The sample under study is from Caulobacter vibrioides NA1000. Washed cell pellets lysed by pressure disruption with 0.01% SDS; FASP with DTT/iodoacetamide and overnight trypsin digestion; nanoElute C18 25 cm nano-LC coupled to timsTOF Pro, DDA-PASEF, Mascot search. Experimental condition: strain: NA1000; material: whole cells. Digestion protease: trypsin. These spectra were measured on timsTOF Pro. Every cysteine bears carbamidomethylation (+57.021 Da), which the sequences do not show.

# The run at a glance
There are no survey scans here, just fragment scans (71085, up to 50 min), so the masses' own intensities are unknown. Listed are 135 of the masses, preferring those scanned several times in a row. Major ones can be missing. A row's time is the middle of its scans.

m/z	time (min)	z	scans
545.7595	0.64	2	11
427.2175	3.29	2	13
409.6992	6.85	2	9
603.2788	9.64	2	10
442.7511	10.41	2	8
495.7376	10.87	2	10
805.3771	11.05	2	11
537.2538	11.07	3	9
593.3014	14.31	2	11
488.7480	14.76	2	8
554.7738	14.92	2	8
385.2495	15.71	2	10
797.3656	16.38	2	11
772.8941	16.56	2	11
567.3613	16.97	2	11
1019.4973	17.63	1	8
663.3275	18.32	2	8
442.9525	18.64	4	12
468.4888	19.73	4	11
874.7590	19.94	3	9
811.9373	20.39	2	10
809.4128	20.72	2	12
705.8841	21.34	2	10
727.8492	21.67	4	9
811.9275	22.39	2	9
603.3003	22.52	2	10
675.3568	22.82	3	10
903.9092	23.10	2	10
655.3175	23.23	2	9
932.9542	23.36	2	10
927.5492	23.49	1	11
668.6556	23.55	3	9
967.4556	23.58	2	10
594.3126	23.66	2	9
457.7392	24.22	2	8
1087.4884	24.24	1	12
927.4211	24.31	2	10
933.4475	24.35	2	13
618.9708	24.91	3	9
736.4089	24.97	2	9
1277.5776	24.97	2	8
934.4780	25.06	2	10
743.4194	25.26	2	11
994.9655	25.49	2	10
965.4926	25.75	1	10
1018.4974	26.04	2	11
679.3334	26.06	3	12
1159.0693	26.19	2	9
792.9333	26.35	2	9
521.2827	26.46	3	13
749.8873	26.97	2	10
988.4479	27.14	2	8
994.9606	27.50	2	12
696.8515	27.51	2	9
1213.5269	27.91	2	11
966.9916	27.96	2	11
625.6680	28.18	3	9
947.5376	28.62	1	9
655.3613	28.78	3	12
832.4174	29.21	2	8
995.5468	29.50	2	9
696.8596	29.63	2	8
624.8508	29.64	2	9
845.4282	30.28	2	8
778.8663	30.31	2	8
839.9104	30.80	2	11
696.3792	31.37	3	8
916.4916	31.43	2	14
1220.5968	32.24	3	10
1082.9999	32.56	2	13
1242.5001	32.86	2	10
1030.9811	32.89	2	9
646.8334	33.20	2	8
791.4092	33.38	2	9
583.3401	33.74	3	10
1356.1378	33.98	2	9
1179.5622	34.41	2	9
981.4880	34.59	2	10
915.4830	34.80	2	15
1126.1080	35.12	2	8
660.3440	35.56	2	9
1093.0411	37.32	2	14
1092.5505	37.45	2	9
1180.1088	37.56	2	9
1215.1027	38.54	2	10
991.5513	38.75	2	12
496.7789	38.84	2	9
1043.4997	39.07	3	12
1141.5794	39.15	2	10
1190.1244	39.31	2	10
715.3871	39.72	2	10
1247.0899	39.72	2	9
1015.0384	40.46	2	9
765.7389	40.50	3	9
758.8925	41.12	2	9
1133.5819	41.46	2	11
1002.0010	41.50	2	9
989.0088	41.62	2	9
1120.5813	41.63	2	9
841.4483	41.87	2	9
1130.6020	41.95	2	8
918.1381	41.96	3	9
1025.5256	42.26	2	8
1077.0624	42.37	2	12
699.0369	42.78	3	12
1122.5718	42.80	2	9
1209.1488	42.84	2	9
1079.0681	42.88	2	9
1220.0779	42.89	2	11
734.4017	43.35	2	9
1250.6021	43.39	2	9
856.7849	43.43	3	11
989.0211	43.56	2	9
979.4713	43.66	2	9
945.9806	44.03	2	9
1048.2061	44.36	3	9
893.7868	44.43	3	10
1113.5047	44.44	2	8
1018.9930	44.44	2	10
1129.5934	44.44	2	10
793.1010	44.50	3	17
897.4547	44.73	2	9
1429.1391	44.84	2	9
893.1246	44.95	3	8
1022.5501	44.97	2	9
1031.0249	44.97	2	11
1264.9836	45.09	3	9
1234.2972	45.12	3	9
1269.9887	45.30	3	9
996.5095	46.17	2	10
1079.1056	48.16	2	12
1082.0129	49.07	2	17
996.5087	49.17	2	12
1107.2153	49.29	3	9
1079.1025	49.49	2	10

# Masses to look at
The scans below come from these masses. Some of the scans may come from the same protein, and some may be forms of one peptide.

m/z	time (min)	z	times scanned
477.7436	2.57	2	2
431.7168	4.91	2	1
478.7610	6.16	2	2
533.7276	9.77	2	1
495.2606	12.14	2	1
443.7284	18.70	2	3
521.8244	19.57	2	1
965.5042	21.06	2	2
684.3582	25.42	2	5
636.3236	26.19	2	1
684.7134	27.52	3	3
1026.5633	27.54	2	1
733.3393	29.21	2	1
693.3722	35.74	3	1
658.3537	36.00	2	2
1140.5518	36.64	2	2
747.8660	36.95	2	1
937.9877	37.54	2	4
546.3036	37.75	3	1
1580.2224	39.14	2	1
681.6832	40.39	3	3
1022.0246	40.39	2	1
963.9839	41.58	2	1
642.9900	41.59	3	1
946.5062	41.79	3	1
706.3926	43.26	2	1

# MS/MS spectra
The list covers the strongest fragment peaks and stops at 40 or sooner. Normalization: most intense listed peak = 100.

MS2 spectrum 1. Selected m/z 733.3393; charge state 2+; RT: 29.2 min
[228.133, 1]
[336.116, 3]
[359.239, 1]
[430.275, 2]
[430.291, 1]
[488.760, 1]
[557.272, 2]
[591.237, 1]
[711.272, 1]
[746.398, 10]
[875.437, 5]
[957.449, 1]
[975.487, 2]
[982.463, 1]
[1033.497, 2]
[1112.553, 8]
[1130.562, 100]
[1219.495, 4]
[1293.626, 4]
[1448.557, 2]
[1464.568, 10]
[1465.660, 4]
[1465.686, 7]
Interpretation: DGYPGTEGCVALAR
ID confidence: confident
Matched peaks: 336.116 -> b3, 359.239 -> y3, 430.275 -> y4, 557.272 -> y11-NH3^2, 591.237 -> b6, 746.398 -> y7, 875.437 -> y8, 1033.497 -> y10, 1112.553 -> y11-H2O, 1130.562 -> y11, 1293.626 -> y12, 1465.660 -> precursor

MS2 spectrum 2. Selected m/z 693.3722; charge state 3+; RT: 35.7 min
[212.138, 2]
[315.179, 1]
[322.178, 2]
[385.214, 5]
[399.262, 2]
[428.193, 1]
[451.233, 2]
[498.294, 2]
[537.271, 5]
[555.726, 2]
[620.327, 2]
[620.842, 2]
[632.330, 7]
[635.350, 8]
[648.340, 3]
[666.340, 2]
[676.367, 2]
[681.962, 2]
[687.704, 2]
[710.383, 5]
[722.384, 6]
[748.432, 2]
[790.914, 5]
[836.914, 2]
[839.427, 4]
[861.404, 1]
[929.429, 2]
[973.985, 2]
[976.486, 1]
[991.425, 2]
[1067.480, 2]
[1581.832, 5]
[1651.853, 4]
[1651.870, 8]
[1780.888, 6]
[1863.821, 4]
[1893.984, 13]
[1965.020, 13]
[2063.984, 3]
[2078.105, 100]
Interpretation: no reliable match

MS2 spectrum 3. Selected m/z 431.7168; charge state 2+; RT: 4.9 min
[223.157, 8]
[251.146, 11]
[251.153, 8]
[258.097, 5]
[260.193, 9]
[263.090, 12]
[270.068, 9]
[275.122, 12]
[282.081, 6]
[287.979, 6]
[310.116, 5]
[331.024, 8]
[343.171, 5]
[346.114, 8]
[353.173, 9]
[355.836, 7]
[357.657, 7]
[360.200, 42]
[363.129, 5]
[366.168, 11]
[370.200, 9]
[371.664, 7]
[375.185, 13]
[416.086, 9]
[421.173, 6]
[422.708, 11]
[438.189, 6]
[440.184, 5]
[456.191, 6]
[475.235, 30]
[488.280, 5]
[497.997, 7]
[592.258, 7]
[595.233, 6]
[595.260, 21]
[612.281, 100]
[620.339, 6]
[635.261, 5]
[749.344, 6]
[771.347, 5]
Interpretation: LHHDGAGR
ID confidence: tentative
Matched peaks: 223.157 -> a2, 251.153 -> b2, 310.116 -> int HDG, 343.171 -> y4-NH3, 360.200 -> y4, 366.168 -> y7-H2O^2, 370.200 -> b3-H2O, 422.708 -> precursor-H2O^2, 595.260 -> y6-NH3, 612.281 -> y6, 749.344 -> y7

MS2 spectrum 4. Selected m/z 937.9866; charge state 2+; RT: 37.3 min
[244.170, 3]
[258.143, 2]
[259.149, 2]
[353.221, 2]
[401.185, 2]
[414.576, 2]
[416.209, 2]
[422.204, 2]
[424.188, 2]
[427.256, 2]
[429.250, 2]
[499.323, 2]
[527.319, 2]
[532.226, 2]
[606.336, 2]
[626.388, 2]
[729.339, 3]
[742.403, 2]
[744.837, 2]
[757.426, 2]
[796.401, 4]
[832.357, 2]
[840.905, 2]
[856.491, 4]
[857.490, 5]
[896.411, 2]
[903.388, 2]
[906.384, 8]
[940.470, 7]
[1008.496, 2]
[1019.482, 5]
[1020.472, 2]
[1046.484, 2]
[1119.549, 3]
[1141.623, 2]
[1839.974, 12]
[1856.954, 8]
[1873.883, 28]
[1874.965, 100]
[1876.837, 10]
Interpretation: KADIVVMVLGDNEQTSR
ID confidence: fairly confident
Matched peaks: 499.323 -> a5, 527.319 -> b5, 626.388 -> b6, 757.426 -> b7, 832.357 -> y7-NH3, 856.491 -> b8, 906.384 -> y8, 1019.482 -> y9, 1141.623 -> b11, 1874.965 -> precursor

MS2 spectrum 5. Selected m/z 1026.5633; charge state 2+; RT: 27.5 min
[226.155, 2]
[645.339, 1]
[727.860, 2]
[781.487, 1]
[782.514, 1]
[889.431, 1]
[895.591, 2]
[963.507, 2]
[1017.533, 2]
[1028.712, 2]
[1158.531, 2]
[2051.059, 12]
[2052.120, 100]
Interpretation: KGAKPVTVIGAAAGADDGAINR
ID confidence: tentative
Matched peaks: 645.339 -> y6, 727.860 -> y16-NH3^2, 781.487 -> b8, 1158.531 -> y13, 2052.120 -> precursor

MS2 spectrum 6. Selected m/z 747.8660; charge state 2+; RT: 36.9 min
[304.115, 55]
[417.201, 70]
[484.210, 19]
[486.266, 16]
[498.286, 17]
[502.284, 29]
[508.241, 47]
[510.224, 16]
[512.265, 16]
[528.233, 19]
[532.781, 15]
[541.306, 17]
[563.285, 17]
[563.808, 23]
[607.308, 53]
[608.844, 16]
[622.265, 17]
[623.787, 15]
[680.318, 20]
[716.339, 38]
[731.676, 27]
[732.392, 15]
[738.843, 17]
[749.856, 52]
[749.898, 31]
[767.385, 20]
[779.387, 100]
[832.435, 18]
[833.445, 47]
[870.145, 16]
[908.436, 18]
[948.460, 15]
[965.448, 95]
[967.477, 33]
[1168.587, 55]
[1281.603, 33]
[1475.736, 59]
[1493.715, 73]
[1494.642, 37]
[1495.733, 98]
Interpretation: LTSDLGETAVMAMR
ID confidence: fairly confident
Matched peaks: 304.115 -> int TSD, 417.201 -> b4, 508.241 -> y4, 512.265 -> b5-H2O, 607.308 -> y5, 716.339 -> b7, 779.387 -> y7, 908.436 -> y8, 965.448 -> y9

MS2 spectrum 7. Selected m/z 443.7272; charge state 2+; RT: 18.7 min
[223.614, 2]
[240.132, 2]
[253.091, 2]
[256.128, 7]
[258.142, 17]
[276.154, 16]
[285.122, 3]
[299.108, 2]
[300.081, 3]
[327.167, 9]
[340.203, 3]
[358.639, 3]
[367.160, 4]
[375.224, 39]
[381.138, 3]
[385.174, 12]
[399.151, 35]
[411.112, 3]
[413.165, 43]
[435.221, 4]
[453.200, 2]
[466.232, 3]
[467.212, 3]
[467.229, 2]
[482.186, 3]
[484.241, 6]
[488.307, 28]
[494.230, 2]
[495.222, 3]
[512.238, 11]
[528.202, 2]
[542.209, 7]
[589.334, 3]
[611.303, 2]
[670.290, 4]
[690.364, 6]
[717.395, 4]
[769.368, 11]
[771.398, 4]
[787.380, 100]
Interpretation: VD(-18.01)SDIVEK
ID confidence: fairly confident
Matched peaks: 256.128 -> a3, 258.142 -> y2-H2O, 276.154 -> y2, 300.081 -> int D(-18.01)SD, 375.224 -> y3, 381.138 -> b4-H2O, 399.151 -> b4, 413.165 -> int D(-18.01)SDI, 435.221 -> precursor-NH3^2, 484.241 -> a5, 488.307 -> y4, 494.230 -> b5-H2O, 512.238 -> b5, 611.303 -> b6, 690.364 -> y6, 769.368 -> y7-H2O, 787.380 -> y7

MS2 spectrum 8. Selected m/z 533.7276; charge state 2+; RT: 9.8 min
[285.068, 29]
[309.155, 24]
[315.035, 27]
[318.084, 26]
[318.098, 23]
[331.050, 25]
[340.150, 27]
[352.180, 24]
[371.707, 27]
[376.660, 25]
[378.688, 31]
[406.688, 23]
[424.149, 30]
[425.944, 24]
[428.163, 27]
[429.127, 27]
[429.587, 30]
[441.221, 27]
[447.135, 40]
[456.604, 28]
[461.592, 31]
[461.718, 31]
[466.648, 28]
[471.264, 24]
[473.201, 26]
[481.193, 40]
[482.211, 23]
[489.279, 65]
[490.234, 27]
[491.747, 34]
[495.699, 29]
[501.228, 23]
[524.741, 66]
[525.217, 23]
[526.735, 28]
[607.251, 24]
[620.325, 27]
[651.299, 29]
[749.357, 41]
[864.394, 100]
Interpretation: SDDEMEGRK
ID confidence: confident
Matched peaks: 318.098 -> b3, 429.127 -> b4-H2O, 447.135 -> b4, 471.264 -> y4-H2O, 489.279 -> y4, 525.217 -> precursor-NH3^2, 620.325 -> y5, 749.357 -> y6, 864.394 -> y7

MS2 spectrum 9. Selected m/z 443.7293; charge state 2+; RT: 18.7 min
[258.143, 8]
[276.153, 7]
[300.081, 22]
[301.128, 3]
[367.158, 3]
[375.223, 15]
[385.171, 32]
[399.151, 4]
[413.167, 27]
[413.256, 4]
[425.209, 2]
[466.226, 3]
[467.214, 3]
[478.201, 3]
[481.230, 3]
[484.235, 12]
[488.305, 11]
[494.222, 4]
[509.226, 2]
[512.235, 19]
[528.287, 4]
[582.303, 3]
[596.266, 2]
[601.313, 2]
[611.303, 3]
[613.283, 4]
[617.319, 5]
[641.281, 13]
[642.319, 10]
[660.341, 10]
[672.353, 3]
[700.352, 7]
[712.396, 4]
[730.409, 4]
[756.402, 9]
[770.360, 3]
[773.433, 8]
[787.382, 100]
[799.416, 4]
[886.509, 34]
Interpretation: VDS(-18.01)DIVEK
ID confidence: tentative
Not ruled out: VDSD(-18.01)IVEK (doubtful); VD(-18.01)SDIVEK (doubtful)
Matched peaks (best match): 258.143 -> y2-H2O, 276.153 -> y2, 300.081 -> int DS(-18.01)D, 375.223 -> y3, 399.151 -> b4, 413.167 -> int DS(-18.01)DI, 488.305 -> y4, 494.222 -> b5-H2O, 512.235 -> b5, 611.303 -> b6, 672.353 -> y6, 770.360 -> y7-NH3, 787.382 -> y7

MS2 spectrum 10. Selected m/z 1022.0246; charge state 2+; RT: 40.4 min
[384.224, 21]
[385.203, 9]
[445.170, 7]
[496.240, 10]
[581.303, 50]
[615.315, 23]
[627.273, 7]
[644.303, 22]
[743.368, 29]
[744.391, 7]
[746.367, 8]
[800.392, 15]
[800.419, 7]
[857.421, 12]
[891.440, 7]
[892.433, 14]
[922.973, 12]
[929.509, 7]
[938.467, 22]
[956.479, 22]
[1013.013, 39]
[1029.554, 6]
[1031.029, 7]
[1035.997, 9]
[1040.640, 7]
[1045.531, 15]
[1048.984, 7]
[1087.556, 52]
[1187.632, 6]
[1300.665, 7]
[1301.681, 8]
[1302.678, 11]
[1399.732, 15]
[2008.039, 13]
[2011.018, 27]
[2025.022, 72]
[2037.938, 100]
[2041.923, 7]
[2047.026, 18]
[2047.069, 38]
Interpretation: QAALEMVGGVPVFYPEAHK
ID confidence: fairly confident
Matched peaks: 384.224 -> b4, 496.240 -> b5-NH3, 581.303 -> y5, 627.273 -> b6-NH3, 644.303 -> b6, 743.368 -> b7, 800.392 -> b8, 857.421 -> b9, 891.440 -> y7, 938.467 -> b10-H2O, 956.479 -> b10, 1013.013 -> precursor-H2O^2, 1087.556 -> y9, 1300.665 -> y12, 1399.732 -> y13

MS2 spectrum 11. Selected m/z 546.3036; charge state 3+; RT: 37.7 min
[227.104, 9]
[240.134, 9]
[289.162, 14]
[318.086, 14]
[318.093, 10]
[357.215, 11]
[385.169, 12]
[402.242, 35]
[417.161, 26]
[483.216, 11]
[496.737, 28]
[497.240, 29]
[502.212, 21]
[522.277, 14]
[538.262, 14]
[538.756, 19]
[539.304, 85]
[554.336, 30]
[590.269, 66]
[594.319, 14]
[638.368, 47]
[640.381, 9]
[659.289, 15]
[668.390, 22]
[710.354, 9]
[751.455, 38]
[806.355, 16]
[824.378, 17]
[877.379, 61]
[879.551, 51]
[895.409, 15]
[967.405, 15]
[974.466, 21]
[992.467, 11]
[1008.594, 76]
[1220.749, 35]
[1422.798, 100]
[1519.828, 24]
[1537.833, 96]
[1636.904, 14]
Interpretation: VDSDIVEKLVHINR
ID confidence: confident
Matched peaks: 289.162 -> y2, 318.093 -> int DSD, 357.215 -> int VEK, 402.242 -> y3, 417.161 -> b4, 522.277 -> y4-NH3, 539.304 -> y4, 554.336 -> y9^2, 638.368 -> y5, 668.390 -> y11^2, 751.455 -> y6, 879.551 -> y7, 1008.594 -> y8, 1220.749 -> y10, 1422.798 -> y12, 1519.828 -> y13-H2O, 1537.833 -> y13, 1636.904 -> precursor

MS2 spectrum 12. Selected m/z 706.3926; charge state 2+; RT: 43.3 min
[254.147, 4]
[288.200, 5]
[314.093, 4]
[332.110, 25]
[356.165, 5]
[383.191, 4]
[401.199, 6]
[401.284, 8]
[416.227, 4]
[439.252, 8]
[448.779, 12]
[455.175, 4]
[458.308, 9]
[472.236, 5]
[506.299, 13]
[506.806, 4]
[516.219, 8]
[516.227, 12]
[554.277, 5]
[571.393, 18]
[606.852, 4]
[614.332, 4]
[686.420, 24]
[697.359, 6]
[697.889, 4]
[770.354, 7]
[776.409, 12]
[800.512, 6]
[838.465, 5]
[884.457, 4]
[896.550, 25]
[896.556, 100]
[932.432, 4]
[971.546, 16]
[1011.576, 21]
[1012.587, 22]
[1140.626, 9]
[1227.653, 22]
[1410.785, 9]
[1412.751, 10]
Interpretation: ALSEDPLDLGLIR
ID confidence: confident
Matched peaks: 254.147 -> b3-H2O, 288.200 -> y2, 332.110 -> int SED, 383.191 -> b4-H2O, 401.199 -> b4, 401.284 -> y3, 439.252 -> int PLDL, 448.779 -> y8^2, 458.308 -> y4, 506.299 -> y9^2, 516.227 -> b5, 571.393 -> y5, 614.332 -> y11^2, 686.420 -> y6, 697.889 -> precursor-NH3^2, 896.556 -> y8, 1011.576 -> y9, 1012.587 -> y9+i, 1140.626 -> y10, 1227.653 -> y11

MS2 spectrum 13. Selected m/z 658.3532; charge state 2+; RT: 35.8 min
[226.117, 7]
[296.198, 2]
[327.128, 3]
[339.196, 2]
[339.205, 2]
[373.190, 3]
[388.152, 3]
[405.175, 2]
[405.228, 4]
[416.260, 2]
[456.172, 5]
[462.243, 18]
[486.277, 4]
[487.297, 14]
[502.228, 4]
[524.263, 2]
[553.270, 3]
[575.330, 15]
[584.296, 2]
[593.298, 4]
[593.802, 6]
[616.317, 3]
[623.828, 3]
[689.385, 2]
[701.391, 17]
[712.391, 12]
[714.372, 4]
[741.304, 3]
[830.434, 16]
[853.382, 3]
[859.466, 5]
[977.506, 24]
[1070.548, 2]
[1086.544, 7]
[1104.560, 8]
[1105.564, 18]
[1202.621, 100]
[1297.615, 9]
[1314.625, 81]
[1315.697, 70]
Interpretation: IPQFEVDAAVAR
ID confidence: confident
Matched peaks: 226.117 -> int PQ, 339.205 -> b3, 405.175 -> int QFE, 416.260 -> y4, 486.277 -> b4, 487.297 -> y5, 502.228 -> int PQFE, 593.298 -> y11-NH3^2, 593.802 -> y11-NH3^2+i, 701.391 -> y7, 714.372 -> b6, 830.434 -> y8, 977.506 -> y9, 1070.548 -> b10, 1105.564 -> y10, 1202.621 -> y11, 1315.697 -> precursor

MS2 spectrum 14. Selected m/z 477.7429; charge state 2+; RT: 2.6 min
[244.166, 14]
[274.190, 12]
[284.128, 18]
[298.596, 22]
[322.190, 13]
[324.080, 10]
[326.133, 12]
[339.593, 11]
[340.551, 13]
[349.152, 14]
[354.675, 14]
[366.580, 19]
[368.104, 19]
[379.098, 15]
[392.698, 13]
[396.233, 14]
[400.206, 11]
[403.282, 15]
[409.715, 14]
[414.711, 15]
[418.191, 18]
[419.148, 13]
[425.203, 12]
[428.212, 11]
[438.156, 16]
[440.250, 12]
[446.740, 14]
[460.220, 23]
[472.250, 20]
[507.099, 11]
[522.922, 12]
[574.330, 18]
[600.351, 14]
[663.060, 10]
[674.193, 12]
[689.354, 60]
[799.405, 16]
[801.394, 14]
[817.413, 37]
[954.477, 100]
Interpretation: no reliable match

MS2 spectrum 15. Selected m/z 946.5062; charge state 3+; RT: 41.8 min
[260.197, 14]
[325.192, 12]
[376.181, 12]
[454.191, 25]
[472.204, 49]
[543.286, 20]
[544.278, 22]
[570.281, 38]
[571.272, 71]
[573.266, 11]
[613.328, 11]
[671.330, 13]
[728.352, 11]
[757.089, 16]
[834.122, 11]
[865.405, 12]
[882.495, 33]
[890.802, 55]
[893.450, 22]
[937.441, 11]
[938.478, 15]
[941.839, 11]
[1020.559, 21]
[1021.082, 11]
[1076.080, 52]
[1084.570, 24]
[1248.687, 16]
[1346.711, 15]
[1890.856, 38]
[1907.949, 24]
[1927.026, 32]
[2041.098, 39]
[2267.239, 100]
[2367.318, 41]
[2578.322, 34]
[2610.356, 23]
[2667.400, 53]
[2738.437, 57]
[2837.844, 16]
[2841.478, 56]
Interpretation: VAGDEVVQLYVHDEAASVTRPVLELK
ID confidence: fairly confident
Matched peaks: 260.197 -> y2, 454.191 -> b5-H2O, 472.204 -> b5, 571.272 -> b6, 1020.559 -> y18^2, 1076.080 -> y19-NH3^2, 1927.026 -> y17, 2267.239 -> y20, 2578.322 -> b24, 2610.356 -> y23, 2667.400 -> y24, 2738.437 -> y25

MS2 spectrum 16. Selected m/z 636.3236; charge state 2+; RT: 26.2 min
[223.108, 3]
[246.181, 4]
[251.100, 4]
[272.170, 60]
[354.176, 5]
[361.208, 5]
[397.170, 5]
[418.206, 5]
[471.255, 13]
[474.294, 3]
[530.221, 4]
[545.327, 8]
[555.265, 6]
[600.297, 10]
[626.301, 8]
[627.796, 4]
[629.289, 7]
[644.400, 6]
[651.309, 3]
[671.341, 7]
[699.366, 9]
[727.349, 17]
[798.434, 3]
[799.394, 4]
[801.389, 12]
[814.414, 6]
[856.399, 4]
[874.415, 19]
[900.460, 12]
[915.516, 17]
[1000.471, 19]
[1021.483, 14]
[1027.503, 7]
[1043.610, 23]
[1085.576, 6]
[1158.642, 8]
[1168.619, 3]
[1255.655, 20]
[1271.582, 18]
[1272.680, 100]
Interpretation: ADGKVEVWDPR
ID confidence: confident
Matched peaks: 272.170 -> y2, 354.176 -> b4-H2O, 471.255 -> b5, 555.265 -> y4-H2O, 600.297 -> b6, 699.366 -> b7, 801.389 -> y6, 900.460 -> y7, 1000.471 -> b9, 1085.576 -> y9
Likely also present: NDKGDVVALDVK [z=2] - 246.181 -> y2, 361.208 -> y3, 474.294 -> y4, 530.221 -> b5, 545.327 -> y5, 629.289 -> b6, 644.400 -> y6, 799.394 -> b8, 915.516 -> y9, 1027.503 -> b10, 1043.610 -> y10, 1158.642 -> y11

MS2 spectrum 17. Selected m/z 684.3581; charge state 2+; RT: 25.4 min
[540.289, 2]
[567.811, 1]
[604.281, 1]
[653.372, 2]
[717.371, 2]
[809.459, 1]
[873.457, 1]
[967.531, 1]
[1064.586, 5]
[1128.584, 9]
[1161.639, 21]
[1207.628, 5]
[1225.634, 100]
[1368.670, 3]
Interpretation: AAPPGTGVIAGGPM(+15.99)R
ID confidence: fairly confident
Matched peaks: 540.289 -> y6-CH4SO, 604.281 -> y6, 653.372 -> y7-CH4SO, 717.371 -> y7, 809.459 -> y9-CH4SO, 873.457 -> y9, 967.531 -> y11-CH4SO, 1064.586 -> y12-CH4SO, 1128.584 -> y12, 1161.639 -> y13-CH4SO, 1207.628 -> y13-H2O, 1225.634 -> y13

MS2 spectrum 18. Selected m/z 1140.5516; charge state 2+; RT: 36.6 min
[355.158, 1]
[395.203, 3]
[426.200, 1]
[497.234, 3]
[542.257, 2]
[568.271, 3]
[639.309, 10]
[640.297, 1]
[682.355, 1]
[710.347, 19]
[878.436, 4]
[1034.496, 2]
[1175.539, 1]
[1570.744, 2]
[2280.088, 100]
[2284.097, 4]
Interpretation: unassigned

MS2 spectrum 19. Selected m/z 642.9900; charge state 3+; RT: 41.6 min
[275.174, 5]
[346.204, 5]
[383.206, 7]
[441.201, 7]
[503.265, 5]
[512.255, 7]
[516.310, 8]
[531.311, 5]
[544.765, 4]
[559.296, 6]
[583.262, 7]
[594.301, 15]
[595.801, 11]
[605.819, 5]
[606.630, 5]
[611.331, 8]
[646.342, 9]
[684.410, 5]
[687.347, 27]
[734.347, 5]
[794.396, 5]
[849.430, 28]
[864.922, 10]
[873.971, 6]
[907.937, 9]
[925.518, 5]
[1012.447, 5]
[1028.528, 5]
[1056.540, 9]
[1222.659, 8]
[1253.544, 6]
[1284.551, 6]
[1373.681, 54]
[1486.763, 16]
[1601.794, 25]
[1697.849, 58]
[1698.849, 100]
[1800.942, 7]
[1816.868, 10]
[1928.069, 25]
Interpretation: IDPDIWVVEIEDRDGR
ID confidence: fairly confident
Matched peaks: 441.201 -> b4, 503.265 -> y4, 544.765 -> y9^2, 594.301 -> y10^2, 687.347 -> y11^2, 1373.681 -> y11, 1486.763 -> y12, 1601.794 -> y13, 1698.849 -> y14

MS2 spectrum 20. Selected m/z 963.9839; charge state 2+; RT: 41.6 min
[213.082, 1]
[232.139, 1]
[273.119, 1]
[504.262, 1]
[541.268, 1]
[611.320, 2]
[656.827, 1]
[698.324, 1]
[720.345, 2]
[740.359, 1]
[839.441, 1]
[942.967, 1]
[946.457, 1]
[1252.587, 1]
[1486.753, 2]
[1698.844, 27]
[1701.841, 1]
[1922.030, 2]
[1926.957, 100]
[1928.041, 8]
Interpretation: IDPDIWVVEIEDRDGR
ID confidence: fairly confident
Matched peaks: 232.139 -> y2, 611.320 -> int PDIWV, 740.359 -> b6, 839.441 -> b7, 1486.753 -> y12, 1698.844 -> y14, 1926.957 -> precursor

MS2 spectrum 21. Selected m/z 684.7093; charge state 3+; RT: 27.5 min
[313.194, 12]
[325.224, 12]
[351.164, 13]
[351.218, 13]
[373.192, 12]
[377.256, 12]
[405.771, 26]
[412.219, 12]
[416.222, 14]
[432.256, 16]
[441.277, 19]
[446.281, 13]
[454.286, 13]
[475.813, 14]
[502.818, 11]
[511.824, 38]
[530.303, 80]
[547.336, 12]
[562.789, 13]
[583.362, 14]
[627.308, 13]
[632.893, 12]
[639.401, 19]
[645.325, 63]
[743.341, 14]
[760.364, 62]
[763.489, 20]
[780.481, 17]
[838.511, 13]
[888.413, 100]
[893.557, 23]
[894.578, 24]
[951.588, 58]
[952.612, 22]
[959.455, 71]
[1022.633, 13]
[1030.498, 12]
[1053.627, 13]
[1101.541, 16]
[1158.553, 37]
Interpretation: KGAKPVTVIGAAAGADDGAINR
ID confidence: fairly confident
Matched peaks: 325.224 -> int KPV, 502.818 -> b11-H2O^2, 511.824 -> b11^2, 530.303 -> y5, 547.336 -> b12^2, 627.308 -> y14-H2O^2, 645.325 -> y6, 743.341 -> y7-NH3, 760.364 -> y7, 763.489 -> b8-H2O, 888.413 -> y9, 894.578 -> b9, 951.588 -> b10, 959.455 -> y10, 1022.633 -> b11, 1030.498 -> y11, 1101.541 -> y12, 1158.553 -> y13

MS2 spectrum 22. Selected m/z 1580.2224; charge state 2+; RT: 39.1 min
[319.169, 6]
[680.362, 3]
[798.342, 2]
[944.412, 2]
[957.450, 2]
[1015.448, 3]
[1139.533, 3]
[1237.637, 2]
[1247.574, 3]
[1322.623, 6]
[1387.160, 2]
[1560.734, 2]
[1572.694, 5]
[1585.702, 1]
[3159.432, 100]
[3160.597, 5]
Interpretation: EVCGAPTTGAAPDIMSYDSATGTQVFVNSGR
ID confidence: tentative
Matched peaks: 319.169 -> y3, 798.342 -> b8-H2O, 944.412 -> b10, 1015.448 -> b11, 1322.623 -> b14-H2O, 3159.432 -> precursor

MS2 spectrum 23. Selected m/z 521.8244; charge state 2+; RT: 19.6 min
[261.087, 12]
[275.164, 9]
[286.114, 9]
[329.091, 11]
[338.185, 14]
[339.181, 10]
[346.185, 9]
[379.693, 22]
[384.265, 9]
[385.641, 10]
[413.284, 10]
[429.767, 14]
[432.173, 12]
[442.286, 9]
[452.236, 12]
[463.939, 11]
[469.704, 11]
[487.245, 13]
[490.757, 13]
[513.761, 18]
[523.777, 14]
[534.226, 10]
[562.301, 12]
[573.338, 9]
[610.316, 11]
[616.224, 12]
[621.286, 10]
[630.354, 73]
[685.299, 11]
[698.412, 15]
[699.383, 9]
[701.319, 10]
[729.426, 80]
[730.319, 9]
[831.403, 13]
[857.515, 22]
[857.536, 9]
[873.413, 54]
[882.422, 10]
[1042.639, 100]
Interpretation: GKKVGDILGR
ID confidence: confident
Matched peaks: 413.284 -> b4, 573.338 -> y5, 630.354 -> y6, 698.412 -> b7, 729.426 -> y7, 857.515 -> y8

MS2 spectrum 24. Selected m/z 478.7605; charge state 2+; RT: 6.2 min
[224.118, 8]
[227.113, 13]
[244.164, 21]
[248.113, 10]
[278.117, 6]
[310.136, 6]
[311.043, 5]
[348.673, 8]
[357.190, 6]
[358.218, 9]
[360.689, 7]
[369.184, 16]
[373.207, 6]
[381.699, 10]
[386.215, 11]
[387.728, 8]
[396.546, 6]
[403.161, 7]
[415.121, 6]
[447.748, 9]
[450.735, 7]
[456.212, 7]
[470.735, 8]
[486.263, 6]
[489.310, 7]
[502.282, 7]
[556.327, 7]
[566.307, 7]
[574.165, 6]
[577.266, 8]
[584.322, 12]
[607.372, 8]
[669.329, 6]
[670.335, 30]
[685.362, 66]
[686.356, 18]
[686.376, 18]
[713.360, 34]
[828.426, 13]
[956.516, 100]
Interpretation: no peptide assigned

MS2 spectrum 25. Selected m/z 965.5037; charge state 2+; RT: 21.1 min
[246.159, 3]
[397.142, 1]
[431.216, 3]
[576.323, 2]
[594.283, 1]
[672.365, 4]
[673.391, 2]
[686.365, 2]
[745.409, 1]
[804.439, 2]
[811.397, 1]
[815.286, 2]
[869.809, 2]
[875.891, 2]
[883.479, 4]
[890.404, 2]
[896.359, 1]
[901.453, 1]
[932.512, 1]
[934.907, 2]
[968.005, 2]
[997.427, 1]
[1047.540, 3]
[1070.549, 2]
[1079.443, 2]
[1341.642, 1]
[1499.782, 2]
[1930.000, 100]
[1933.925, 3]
Interpretation: TSGGKPLYKDPTQPVDAR
ID confidence: fairly confident
Matched peaks: 246.159 -> y2, 804.439 -> b8, 883.479 -> y8, 932.512 -> b9, 1047.540 -> b10, 1499.782 -> y13, 1930.000 -> precursor

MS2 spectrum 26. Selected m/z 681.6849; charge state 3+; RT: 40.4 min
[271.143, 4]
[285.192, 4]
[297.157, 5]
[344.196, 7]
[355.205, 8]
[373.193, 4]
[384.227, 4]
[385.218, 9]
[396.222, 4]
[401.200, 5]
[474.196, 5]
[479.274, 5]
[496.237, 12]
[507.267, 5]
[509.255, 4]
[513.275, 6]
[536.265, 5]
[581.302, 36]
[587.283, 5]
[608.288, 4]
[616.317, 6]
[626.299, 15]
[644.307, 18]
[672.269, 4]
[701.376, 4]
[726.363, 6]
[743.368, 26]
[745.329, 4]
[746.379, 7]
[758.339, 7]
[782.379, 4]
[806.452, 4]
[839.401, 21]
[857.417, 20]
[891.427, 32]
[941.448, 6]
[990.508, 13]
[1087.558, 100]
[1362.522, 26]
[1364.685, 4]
Same neutral mass as scan 10, at another charge and at about the same time. Recurring here: scan 10's b4, b6, b7, b9, y5, y7 and y9.
Interpretation: QAALEMVGGVPVFYPEAHK
ID confidence: confident
Matched peaks: 271.143 -> b3, 344.196 -> int PVF, 355.205 -> y3, 384.227 -> b4, 496.237 -> b5-NH3, 513.275 -> b5, 581.302 -> y5, 626.299 -> b6-H2O, 644.307 -> b6, 726.363 -> b7-NH3, 743.368 -> b7, 782.379 -> b8-H2O, 839.401 -> b9-H2O, 857.417 -> b9, 891.427 -> y7, 990.508 -> y8, 1087.558 -> y9

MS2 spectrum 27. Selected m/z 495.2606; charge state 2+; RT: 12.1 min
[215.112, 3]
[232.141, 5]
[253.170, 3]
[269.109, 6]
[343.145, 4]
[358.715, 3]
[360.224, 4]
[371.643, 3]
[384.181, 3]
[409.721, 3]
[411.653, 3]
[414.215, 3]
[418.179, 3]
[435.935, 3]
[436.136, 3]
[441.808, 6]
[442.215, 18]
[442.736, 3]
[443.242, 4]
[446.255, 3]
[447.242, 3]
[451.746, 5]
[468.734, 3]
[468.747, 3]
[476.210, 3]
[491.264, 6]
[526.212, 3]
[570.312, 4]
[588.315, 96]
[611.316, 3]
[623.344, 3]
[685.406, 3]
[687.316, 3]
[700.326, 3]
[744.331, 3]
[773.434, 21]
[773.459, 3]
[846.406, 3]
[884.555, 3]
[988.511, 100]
Interpretation: SEGKPMGGVK
ID confidence: confident
Matched peaks: 343.145 -> int PMGG, 358.715 -> y7^2, 360.224 -> y4, 384.181 -> b4-H2O, 414.215 -> int GKPM, 442.215 -> int PMGGV, 442.736 -> y9-H2O^2, 451.746 -> y9^2, 491.264 -> y5, 588.315 -> y6, 687.316 -> b7, 744.331 -> b8, 773.434 -> y8

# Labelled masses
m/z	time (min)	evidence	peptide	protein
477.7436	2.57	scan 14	unassigned	-
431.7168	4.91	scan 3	LHHDGAGR (uncertain)	rpsE, if the peptide is right
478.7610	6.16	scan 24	unassigned	-
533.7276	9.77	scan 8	SDDEMEGRK	Phosphohydrolase, MutT/nudix family protein (A0A0H3CBV5)
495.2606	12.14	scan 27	SEGKPMGGVK	DUF2987 domain-containing protein (A0A0H3C8T8)
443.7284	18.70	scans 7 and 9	VD(-18.01)SDIVEK	rpsE
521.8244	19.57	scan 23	GKKVGDILGR	rpsE
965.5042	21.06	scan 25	TSGGKPLYKDPTQPVDAR	beta-glucosidase (A0A0H3CBJ4)
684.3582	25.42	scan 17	AAPPGTGVIAGGPM(+15.99)R	rpsE
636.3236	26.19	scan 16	ADGKVEVWDPR	stpC
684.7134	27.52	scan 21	KGAKPVTVIGAAAGADDGAINR	beta-glucosidase (A0A0H3CBJ4)
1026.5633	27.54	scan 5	KGAKPVTVIGAAAGADDGAINR (uncertain)	beta-glucosidase (A0A0H3CBJ4), if the peptide is right
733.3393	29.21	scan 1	DGYPGTEGCVALAR	ldtX
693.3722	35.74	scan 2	unassigned	-
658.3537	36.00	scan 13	IPQFEVDAAVAR	beta-glucosidase (A0A0H3CBJ4)
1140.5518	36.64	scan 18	unassigned	-
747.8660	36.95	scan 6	LTSDLGETAVMAMR	beta-glucosidase (A0A0H3CBJ4)
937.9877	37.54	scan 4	KADIVVMVLGDNEQTSR	beta-glucosidase (A0A0H3CBJ4)
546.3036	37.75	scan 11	VDSDIVEKLVHINR	rpsE
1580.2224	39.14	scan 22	EVCGAPTTGAAPDIMSYDSATGTQVFVNSGR (uncertain)	stpC, if the peptide is right
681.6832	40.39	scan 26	QAALEMVGGVPVFYPEAHK	DUF2987 domain-containing protein (A0A0H3C8T8)
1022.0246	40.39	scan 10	QAALEMVGGVPVFYPEAHK	DUF2987 domain-containing protein (A0A0H3C8T8)
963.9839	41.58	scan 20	IDPDIWVVEIEDRDGR	DUF1491 domain-containing protein (A0A0H3C766)
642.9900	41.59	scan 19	IDPDIWVVEIEDRDGR	DUF1491 domain-containing protein (A0A0H3C766)
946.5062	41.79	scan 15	VAGDEVVQLYVHDEAASVTRPVLELK	beta-glucosidase (A0A0H3CBJ4)
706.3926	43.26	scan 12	ALSEDPLDLGLIR	Antibiotic biosynthesis monooxygenase family protein (A0A0H3C5D2)

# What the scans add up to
- Scans 4, 6, 13, 15, 21 and 25: 6 peptides of beta-glucosidase (CCNA_03149, A0A0H3CBJ4). These scans cover residues 35-52, 109-130, 356-369, 394-405, 547-563 and 722-747 of its 806 residues. Scan 5 may belong here too.
- Scans 7, 9, 11, 17 and 23: 4 peptides of Small ribosomal subunit protein uS5 (rpsE, B8H4F1). These scans cover residues 27-40, 119-133 and 179-188 of its 201 residues. Scan 3 may belong here too.
- Scans 10, 26 and 27: 2 peptides of DUF2987 domain-containing protein (CCNA_02338, A0A0H3C8T8). These scans cover residues 64-73 and 186-204 of its 225 residues.